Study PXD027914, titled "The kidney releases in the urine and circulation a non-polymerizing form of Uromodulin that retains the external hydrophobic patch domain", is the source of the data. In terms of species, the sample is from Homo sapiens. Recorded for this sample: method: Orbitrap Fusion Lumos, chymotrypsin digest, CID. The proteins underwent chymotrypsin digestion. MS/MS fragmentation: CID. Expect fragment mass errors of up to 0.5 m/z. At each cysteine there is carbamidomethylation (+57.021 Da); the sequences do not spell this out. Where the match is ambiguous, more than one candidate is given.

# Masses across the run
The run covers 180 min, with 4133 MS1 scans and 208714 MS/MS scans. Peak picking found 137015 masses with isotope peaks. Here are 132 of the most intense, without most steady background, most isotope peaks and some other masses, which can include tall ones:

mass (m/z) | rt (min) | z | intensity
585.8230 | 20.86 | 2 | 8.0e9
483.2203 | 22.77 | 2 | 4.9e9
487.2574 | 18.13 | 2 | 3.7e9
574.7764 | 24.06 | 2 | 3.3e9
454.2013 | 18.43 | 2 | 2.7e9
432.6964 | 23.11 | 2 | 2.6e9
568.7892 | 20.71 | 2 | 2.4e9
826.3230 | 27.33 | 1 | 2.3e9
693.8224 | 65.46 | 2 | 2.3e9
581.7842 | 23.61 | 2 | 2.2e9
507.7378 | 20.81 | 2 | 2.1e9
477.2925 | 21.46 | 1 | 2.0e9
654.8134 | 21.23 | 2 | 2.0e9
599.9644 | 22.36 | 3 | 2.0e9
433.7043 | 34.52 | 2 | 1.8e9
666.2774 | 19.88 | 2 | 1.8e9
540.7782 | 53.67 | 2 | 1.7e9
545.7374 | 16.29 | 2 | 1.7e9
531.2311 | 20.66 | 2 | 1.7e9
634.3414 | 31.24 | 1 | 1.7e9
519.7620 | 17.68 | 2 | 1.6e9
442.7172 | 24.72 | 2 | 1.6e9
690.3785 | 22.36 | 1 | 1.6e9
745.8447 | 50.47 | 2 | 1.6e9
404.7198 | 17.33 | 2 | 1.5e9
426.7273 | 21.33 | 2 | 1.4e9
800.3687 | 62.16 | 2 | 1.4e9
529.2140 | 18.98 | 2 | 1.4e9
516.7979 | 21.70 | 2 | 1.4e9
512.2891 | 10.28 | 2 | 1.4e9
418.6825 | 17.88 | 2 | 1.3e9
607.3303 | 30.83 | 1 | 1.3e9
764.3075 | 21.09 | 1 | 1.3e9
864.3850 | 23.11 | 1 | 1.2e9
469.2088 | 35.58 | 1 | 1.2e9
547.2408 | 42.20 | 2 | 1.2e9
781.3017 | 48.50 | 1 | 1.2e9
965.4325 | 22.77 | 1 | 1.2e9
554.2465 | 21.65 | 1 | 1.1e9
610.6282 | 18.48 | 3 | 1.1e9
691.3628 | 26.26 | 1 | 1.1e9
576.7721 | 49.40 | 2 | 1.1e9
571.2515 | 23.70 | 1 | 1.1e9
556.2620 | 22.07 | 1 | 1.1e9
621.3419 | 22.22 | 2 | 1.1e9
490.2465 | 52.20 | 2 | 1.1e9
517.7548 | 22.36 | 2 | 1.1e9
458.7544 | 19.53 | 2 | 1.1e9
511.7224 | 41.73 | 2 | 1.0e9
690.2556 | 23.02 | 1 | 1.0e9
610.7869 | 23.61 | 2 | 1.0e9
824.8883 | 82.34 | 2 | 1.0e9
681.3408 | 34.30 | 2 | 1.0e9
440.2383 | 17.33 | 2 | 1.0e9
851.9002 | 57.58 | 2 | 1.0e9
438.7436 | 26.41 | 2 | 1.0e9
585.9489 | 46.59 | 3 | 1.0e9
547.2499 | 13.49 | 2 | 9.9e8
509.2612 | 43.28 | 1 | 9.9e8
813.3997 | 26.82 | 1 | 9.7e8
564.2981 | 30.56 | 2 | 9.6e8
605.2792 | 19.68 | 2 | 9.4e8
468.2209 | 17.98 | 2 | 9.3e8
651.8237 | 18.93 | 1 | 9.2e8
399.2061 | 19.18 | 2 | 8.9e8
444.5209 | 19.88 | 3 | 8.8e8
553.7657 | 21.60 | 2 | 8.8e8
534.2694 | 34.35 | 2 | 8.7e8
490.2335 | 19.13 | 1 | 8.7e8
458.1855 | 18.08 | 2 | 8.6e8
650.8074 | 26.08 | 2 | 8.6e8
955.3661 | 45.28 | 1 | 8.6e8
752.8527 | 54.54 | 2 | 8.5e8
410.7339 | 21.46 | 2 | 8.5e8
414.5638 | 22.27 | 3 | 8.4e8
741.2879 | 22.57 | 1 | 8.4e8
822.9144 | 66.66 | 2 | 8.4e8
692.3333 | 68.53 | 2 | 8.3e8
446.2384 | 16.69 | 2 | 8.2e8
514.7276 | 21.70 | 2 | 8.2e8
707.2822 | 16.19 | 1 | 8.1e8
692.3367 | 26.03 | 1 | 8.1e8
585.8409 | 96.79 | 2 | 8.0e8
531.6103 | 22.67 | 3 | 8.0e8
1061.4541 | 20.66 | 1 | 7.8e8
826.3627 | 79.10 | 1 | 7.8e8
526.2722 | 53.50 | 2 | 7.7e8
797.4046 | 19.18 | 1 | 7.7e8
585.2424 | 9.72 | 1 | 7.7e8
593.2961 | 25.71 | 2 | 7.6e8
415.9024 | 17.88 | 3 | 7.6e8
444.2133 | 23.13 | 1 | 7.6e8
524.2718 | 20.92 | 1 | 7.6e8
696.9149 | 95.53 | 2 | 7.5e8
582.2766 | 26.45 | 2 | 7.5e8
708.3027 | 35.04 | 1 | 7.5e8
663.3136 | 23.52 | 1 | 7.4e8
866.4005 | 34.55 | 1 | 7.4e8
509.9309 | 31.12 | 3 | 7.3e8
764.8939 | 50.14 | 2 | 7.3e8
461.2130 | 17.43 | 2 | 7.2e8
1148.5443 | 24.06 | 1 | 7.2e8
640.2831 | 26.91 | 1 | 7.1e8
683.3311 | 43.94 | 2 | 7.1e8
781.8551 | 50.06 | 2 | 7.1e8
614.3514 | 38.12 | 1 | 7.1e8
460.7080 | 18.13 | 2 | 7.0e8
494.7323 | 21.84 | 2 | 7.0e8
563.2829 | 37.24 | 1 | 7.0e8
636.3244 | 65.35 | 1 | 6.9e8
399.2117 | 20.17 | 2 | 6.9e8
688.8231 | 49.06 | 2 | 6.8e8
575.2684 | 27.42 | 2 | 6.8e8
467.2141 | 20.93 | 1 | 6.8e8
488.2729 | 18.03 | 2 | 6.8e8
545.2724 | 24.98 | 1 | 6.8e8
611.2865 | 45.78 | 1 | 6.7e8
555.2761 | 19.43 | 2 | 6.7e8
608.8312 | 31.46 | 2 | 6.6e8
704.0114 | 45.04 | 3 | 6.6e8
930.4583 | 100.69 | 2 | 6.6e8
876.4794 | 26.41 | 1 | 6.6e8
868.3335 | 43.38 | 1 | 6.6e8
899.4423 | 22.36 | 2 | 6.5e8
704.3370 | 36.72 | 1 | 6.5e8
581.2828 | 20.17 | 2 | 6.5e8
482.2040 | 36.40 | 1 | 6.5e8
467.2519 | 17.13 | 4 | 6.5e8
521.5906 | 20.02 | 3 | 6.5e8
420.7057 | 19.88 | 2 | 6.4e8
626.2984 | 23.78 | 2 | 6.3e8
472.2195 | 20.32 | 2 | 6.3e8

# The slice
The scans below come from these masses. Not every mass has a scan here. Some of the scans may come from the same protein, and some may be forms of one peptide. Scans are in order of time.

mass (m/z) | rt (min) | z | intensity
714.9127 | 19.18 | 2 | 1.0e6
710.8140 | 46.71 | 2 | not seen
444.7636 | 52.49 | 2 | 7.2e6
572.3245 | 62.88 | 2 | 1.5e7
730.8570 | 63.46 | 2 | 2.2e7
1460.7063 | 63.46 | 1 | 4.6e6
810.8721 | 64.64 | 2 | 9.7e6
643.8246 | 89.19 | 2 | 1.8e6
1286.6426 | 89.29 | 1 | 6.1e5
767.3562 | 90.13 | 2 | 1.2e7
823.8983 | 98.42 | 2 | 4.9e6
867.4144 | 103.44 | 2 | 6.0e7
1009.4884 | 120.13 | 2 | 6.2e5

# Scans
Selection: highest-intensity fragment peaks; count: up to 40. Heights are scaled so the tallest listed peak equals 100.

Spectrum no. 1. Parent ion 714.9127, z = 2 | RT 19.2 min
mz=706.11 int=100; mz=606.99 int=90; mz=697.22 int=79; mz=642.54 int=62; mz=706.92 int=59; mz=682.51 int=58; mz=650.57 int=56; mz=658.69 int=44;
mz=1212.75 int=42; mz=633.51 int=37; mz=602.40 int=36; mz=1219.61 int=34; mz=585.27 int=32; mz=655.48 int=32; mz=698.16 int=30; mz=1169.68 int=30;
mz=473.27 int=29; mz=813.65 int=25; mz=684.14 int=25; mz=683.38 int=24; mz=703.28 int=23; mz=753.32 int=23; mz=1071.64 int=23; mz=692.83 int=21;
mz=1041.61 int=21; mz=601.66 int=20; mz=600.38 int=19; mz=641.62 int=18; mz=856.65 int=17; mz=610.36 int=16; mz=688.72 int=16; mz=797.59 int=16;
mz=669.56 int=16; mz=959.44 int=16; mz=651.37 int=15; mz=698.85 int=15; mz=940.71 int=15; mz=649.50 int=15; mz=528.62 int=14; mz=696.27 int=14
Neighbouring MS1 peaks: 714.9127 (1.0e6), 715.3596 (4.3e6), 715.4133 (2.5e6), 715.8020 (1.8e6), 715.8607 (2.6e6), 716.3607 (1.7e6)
Proposed peptide: TQKTIDRLAGKPT (0.75)
Protein: a variant or close relative of Immunoglobulin heavy constant alpha 1 (IGHA1, P01876), if the peptide is right
Fragment matches: 473.27 = y5 | 600.38 = y11++ | 606.99 = b11++ | 655.48 = b12++ or y12-H2O++ | 706.11 = parent-H2O++ | 1071.64 = y10 | 1212.75 = b11

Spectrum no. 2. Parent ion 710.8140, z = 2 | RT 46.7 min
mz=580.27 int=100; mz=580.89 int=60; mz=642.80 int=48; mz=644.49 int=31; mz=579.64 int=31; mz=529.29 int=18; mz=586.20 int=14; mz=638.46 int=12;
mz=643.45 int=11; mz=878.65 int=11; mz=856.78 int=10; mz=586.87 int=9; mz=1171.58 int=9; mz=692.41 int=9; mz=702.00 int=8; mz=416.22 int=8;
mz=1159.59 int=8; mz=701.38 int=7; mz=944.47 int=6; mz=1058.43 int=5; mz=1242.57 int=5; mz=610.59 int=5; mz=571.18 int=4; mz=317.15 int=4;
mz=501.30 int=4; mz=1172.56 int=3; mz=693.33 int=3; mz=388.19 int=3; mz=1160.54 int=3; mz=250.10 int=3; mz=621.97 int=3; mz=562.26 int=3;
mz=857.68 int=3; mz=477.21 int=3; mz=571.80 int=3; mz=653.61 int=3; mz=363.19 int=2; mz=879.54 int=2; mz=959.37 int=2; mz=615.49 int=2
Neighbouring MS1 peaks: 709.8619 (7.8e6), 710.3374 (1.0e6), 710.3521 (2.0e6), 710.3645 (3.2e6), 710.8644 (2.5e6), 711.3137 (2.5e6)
Proposed peptide: CSTQPDGNVVIAC (0.90)
Protein: Immunoglobulin heavy constant alpha 1 (IGHA1, P01876)
Fragment matches: 250.10 = y2 | 363.19 = y3 | 477.21 = b4 | 702.00 = parent-H2O++ | 944.47 = y9 | 959.37 = b9 | 1058.43 = b10 | 1171.58 = b11 | 1172.56 = b11 13C

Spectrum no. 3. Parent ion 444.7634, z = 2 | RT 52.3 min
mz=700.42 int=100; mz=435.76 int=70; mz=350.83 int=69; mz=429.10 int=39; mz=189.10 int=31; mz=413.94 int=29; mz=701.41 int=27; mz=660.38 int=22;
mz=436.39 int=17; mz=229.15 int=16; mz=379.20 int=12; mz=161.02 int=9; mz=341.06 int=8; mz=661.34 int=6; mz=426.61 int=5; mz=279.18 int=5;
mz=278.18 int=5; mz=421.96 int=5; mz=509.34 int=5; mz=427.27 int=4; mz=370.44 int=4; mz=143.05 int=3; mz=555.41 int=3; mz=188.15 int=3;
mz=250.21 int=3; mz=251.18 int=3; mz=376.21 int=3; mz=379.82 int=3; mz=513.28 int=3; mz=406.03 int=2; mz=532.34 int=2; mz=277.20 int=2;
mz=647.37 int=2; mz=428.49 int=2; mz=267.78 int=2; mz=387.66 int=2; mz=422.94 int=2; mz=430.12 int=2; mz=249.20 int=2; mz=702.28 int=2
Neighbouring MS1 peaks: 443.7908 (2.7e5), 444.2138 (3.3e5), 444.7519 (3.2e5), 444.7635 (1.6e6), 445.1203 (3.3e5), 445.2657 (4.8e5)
Proposed peptide: TSPKVFPL (0.99)
Protein: Immunoglobulin heavy constant alpha 1 (IGHA1, P01876) (or a close relative)
Fragment matches: 161.02 = a2 | 189.10 = b2 | 229.15 = y2 | 350.83 = y6++ | 376.21 = y3 | 379.20 = b7++ | 435.76 = parent-H2O++ | 513.28 = b5 | 660.38 = b6 | 661.34 = b6 13C | 700.42 = y6 | 701.41 = y6 13C

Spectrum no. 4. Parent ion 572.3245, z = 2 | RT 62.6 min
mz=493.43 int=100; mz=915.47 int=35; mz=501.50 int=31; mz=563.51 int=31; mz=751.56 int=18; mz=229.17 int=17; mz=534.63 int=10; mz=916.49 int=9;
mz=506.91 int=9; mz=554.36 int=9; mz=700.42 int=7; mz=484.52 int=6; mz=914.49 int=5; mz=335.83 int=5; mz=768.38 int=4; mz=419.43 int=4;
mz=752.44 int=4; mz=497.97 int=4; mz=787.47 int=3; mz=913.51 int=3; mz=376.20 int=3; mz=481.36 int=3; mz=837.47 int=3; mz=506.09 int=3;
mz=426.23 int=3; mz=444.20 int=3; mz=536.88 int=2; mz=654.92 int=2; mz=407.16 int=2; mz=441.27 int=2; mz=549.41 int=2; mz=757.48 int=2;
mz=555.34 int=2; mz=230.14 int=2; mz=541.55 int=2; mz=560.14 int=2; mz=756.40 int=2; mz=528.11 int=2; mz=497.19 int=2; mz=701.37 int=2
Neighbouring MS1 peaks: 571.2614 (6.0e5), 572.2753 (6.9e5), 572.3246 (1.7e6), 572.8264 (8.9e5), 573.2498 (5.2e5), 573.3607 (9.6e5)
Relative to scan 3, this peptide measures about 255.12 Da heavier. Recurring here: scan 3's y2, y3 and y6. Moved by the same mass, divided by the ion's charge: scan 3's b2 to 444.20 (b5 here), b5 to 768.38 (b8 here), b6 to 915.47 (b9 here), b7++ to 506.91 (b10++ here).
Proposed peptide: ASPTSPKVFPL (0.99)
Protein: Immunoglobulin heavy constant alpha 1 (IGHA1, P01876) (or a close relative)
Fragment matches: 229.17 = y2 | 376.20 = y3 | 426.23 = b5-H2O | 444.20 = b5 | 493.43 = y9++ | 506.91 = b10++ | 536.88 = y10++ | 563.51 = parent-H2O++ | 700.42 = y6 | 701.37 = y6 13C | 768.38 = b8 | 787.47 = y7 | 915.47 = b9 | 916.49 = b9 13C

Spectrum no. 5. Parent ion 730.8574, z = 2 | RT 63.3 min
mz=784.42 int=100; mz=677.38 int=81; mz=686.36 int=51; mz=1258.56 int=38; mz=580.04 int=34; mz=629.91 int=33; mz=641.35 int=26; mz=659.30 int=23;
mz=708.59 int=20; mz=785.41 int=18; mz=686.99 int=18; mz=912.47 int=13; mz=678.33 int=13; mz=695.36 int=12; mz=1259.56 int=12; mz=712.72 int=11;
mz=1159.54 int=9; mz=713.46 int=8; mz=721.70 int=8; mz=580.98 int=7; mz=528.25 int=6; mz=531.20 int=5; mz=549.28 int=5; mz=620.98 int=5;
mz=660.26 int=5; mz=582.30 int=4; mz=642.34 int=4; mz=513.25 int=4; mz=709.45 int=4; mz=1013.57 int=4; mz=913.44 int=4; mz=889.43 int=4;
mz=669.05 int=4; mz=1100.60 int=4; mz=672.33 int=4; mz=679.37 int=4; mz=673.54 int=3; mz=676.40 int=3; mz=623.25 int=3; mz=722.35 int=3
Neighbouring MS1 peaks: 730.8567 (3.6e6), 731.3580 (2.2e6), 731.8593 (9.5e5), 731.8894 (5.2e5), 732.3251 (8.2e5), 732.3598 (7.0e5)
Proposed peptide: SLCSTQPDGNVVIA (0.99)
Protein: Immunoglobulin heavy constant alpha 1 (IGHA1, P01876)
Fragment matches: 531.20 = b5-H2O | 549.28 = b5 | 659.30 = b6-H2O | 677.38 = b6 | 678.33 = b6 13C | 784.42 = y8 | 785.41 = y8 13C | 889.43 = b8 | 912.47 = y9 | 913.44 = y9 13C | 1013.57 = y10 | 1100.60 = y11 | 1159.54 = b11 | 1258.56 = b12 | 1259.56 = b12 13C

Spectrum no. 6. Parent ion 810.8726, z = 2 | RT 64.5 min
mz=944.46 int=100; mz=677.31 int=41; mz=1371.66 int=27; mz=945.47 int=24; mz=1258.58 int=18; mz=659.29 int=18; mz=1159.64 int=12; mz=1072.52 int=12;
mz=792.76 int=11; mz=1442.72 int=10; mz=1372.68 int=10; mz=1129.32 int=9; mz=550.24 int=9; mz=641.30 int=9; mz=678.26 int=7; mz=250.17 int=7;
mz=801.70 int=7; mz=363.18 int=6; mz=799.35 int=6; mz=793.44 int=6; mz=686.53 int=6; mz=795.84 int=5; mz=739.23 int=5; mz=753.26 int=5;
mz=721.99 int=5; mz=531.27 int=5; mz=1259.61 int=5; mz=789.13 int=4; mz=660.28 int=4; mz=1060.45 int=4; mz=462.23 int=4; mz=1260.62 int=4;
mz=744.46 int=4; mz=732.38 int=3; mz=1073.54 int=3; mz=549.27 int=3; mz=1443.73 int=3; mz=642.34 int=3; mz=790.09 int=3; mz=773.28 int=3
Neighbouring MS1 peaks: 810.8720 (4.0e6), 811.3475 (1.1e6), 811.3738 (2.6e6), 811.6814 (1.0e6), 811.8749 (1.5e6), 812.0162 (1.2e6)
Against scan 5, the neutral mass is about 160.03 Da heavier. The peaks in common include that scan's b5, b6, b11 and b12. Moved by the same mass: that scan's y8 to 944.46 (y9 here), y9 to 1072.52 (y10 here).
Proposed peptide: SLCSTQPDGNVVIAC (0.99)
Protein: Immunoglobulin heavy constant alpha 1 (IGHA1, P01876)
Fragment matches: 250.17 = y2 | 363.18 = y3 | 462.23 = y4 | 531.27 = b5-H2O | 549.27 = b5 | 659.29 = b6-H2O | 677.31 = b6 | 678.26 = b6 13C | 732.38 = y7 | 944.46 = y9 | 945.47 = y9 13C | 1060.45 = b10 | 1072.52 = y10 | 1073.54 = y10 13C | 1159.64 = b11 | 1258.58 = b12 | 1259.61 = b12 13C | 1371.66 = b13 | 1372.68 = b13 13C | 1442.72 = b14 | 1443.73 = b14 13C

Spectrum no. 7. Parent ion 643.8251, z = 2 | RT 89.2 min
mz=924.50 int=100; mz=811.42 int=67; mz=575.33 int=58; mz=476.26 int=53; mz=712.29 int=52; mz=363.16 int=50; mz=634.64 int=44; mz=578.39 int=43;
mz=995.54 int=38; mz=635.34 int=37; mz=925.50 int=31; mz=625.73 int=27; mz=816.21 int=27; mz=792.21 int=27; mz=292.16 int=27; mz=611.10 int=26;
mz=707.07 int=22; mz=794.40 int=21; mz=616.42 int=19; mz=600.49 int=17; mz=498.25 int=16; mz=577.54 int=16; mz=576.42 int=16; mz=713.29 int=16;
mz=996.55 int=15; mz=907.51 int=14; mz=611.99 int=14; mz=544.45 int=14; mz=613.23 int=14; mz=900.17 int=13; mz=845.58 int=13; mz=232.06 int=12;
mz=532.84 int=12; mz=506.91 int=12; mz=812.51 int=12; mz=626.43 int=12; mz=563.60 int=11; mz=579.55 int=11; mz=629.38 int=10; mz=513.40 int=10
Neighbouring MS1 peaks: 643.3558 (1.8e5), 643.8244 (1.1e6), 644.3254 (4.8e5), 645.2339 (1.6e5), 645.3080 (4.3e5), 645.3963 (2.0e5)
Proposed peptide: TQPDGNVVIACL (0.99)
Protein: Immunoglobulin heavy constant alpha 1 (IGHA1, P01876)
Fragment matches: 292.16 = y2 | 363.16 = y3 | 476.26 = y4 | 575.33 = y5 | 576.42 = y5 13C | 634.64 = parent-H2O++ | 712.29 = b7 | 713.29 = b7 13C | 794.40 = b8-NH3 | 811.42 = b8 | 812.51 = b8 13C | 845.58 = y8 | 907.51 = b9-NH3 | 924.50 = b9 | 925.50 = b9 13C | 995.54 = b10 | 996.55 = b10 13C

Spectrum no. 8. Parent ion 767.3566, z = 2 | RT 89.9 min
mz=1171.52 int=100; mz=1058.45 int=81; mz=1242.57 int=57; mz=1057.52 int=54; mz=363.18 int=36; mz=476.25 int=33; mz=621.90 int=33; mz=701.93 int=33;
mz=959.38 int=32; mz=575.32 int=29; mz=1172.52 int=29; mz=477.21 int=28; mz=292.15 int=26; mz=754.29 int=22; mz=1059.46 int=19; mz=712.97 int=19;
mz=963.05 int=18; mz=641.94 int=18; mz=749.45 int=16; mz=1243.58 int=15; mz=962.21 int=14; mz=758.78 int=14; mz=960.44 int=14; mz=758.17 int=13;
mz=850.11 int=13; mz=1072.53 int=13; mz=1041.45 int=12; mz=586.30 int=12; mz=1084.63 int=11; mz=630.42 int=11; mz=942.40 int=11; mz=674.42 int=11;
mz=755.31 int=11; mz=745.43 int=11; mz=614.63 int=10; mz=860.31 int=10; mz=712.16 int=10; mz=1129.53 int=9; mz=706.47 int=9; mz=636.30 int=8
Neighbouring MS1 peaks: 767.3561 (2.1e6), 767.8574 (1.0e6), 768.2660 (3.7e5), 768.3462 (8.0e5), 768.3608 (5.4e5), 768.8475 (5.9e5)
Against scan 2, this peptide measures about 113.09 Da heavier. Recurring here: scan 2's b4, b9, b10 and b11. Shifted by that mass: that scan's y2 to 363.18 (y3 here), y3 to 476.25 (y4 here), y9 to 1057.52 (y10 here).
Proposed peptide: CSTQPDGNVVIACL (0.99)
Protein: Immunoglobulin heavy constant alpha 1 (IGHA1, P01876)
Fragment matches: 292.15 = y2 | 363.18 = y3 | 476.25 = y4 | 477.21 = b4 | 575.32 = y5 | 674.42 = y6 | 758.17 = parent-H2O++ | 860.31 = b8 | 942.40 = b9-NH3 | 959.38 = b9 | 960.44 = y9 | 1041.45 = b10-NH3 | 1057.52 = y10 | 1058.45 = b10 | 1059.46 = b10 13C | 1171.52 = b11 | 1172.52 = b11 13C | 1242.57 = b12 | 1243.58 = b12 13C

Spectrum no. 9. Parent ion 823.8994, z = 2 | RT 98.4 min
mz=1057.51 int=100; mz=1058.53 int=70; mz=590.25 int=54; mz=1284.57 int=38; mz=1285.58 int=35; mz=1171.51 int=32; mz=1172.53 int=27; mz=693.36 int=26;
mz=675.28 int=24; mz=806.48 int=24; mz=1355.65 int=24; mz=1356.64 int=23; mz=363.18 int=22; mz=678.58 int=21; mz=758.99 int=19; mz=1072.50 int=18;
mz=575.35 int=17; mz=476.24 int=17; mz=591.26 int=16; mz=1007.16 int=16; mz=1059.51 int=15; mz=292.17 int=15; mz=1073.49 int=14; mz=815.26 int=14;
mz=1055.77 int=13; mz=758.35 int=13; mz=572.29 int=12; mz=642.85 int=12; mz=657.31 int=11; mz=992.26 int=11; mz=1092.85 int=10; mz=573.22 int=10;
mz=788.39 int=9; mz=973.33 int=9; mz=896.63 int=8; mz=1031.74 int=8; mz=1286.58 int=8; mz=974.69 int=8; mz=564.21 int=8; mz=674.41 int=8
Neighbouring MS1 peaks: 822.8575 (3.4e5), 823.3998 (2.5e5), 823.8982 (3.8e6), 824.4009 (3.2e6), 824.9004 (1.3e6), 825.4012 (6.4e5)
Against scan 8, this peptide measures about 113.09 Da heavier. Shared peaks include that scan's y2, y3, y4, y5, y6 and y10. Shifted by that mass: that scan's b4 to 590.25 (b5 here), b8 to 973.33 (b9 here), b9 to 1072.50 (b10 here), b10 to 1171.51 (b11 here), b11 to 1284.57 (b12 here).
Proposed peptide: LCSTQPDGNVVIACL (0.99)
Protein: Immunoglobulin heavy constant alpha 1 (IGHA1, P01876)
Fragment matches: 292.17 = y2 | 363.18 = y3 | 476.24 = y4 | 572.29 = b5-H2O | 575.35 = y5 | 590.25 = b5 | 591.26 = b5 13C | 657.31 = y6-NH3 | 674.41 = y6 | 788.39 = y7 | 973.33 = b9 | 1057.51 = y10 | 1058.53 = y10 13C | 1072.50 = b10 | 1073.49 = b10 13C | 1171.51 = b11 | 1172.53 = b11 13C | 1284.57 = b12 | 1285.58 = b12 13C | 1286.58 = y12 | 1355.65 = b13

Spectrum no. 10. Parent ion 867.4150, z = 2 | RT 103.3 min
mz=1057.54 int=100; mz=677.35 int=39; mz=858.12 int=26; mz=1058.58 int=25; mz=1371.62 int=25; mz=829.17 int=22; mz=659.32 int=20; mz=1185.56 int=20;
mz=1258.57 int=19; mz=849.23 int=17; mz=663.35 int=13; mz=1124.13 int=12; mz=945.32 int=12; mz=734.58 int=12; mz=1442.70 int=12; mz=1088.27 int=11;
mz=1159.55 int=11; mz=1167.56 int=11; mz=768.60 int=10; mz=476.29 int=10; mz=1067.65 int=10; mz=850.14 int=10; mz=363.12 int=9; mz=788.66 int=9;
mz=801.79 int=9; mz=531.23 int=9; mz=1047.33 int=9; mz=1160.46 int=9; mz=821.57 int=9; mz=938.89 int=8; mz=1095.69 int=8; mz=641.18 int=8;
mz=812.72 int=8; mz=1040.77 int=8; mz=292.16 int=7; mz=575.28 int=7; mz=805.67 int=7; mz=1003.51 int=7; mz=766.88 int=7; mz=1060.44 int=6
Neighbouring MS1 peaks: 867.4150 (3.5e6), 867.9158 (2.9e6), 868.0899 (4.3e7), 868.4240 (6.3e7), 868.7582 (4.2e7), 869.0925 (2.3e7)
Compared with scan 9, this peptide measures about 87.03 Da heavier. The peaks in common include scan 9's y2, y3, y4, y5 and y10. Moved by the same mass: scan 9's b5 to 677.35 (b6 here), b9 to 1060.44 (b10 here), b10 to 1159.55 (b11 here), b11 to 1258.57 (b12 here), b12 to 1371.62 (b13 here).
Proposed peptide: SLCSTQPDGNVVIACL (0.99)
Protein: Immunoglobulin heavy constant alpha 1 (IGHA1, P01876)
Fragment matches: 292.16 = y2 | 363.12 = y3 | 476.29 = y4 | 531.23 = b5-H2O | 575.28 = y5 | 659.32 = b6-H2O | 677.35 = b6 | 1057.54 = y10 | 1058.58 = y10 13C | 1060.44 = b10 | 1159.55 = b11 | 1160.46 = b11 13C | 1167.56 = y11-H2O | 1185.56 = y11 | 1258.57 = b12 | 1371.62 = b13 | 1442.70 = b14

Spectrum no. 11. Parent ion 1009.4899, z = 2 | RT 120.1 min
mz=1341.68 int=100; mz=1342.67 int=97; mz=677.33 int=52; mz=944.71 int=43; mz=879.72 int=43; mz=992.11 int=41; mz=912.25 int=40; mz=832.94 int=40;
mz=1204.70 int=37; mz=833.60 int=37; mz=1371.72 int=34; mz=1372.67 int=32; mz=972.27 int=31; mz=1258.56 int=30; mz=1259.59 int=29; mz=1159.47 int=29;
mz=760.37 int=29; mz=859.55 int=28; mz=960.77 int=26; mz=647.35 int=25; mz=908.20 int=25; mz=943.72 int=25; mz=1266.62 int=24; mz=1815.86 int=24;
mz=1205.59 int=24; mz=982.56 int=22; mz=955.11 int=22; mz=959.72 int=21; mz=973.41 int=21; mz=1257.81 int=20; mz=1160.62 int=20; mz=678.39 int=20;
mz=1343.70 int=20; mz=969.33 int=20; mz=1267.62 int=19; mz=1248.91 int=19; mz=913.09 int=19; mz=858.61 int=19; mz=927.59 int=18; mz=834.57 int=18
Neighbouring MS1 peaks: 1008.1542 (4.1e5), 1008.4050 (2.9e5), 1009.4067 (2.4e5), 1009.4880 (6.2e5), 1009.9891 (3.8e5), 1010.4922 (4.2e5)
Compared with scan 10, the neutral mass is about 284.15 Da heavier. Shared peaks include scan 10's b6, b11, b12 and b13. Moved by the same mass: scan 10's y3 to 647.35 (y6 here), y4 to 760.37 (y7 here), y5 to 859.55 (y8 here), y10 to 1341.68 (y13 here).
Proposed peptide: SLCSTQPDGNVVIACLVQG (0.60)
Protein: Immunoglobulin heavy constant alpha 1 (IGHA1, P01876), if the peptide is right
Fragment matches: 647.35 = y6 | 677.33 = b6 | 678.39 = b6 13C | 760.37 = y7 | 859.55 = y8 | 1159.47 = b11 | 1160.62 = b11 13C | 1258.56 = b12 | 1259.59 = b12 13C | 1341.68 = y13 | 1342.67 = y13 13C | 1371.72 = b13 | 1372.67 = b13 13C

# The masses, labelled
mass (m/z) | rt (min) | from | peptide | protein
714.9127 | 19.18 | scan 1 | TQKTIDRLAGKPT (uncertain) | a variant or close relative of IGHA1, if the peptide is right
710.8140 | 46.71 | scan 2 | CSTQPDGNVVIAC | IGHA1
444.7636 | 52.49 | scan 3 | TSPKVFPL | IGHA1 (or a close relative)
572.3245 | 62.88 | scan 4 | ASPTSPKVFPL | IGHA1 (or a close relative)
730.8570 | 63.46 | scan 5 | SLCSTQPDGNVVIA | IGHA1
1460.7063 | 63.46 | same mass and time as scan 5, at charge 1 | SLCSTQPDGNVVIA | IGHA1
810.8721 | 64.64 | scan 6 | SLCSTQPDGNVVIAC | IGHA1
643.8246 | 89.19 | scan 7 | TQPDGNVVIACL | IGHA1
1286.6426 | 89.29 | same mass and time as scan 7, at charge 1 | TQPDGNVVIACL | IGHA1
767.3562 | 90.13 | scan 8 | CSTQPDGNVVIACL | IGHA1
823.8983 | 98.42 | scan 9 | LCSTQPDGNVVIACL | IGHA1
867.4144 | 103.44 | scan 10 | SLCSTQPDGNVVIACL | IGHA1
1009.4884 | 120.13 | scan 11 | SLCSTQPDGNVVIACLVQG (uncertain) | IGHA1, if the peptide is right

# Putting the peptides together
- Scans 2, 3, 4, 5, 6, 7, 8, 9 and 10: 9 peptides of Immunoglobulin heavy constant alpha 1 (IGHA1, P01876). These scans cover residues 1-27 of its 398 residues. 2 of the peptides could also come from a close relative. Scans 1 and 11 may belong here too.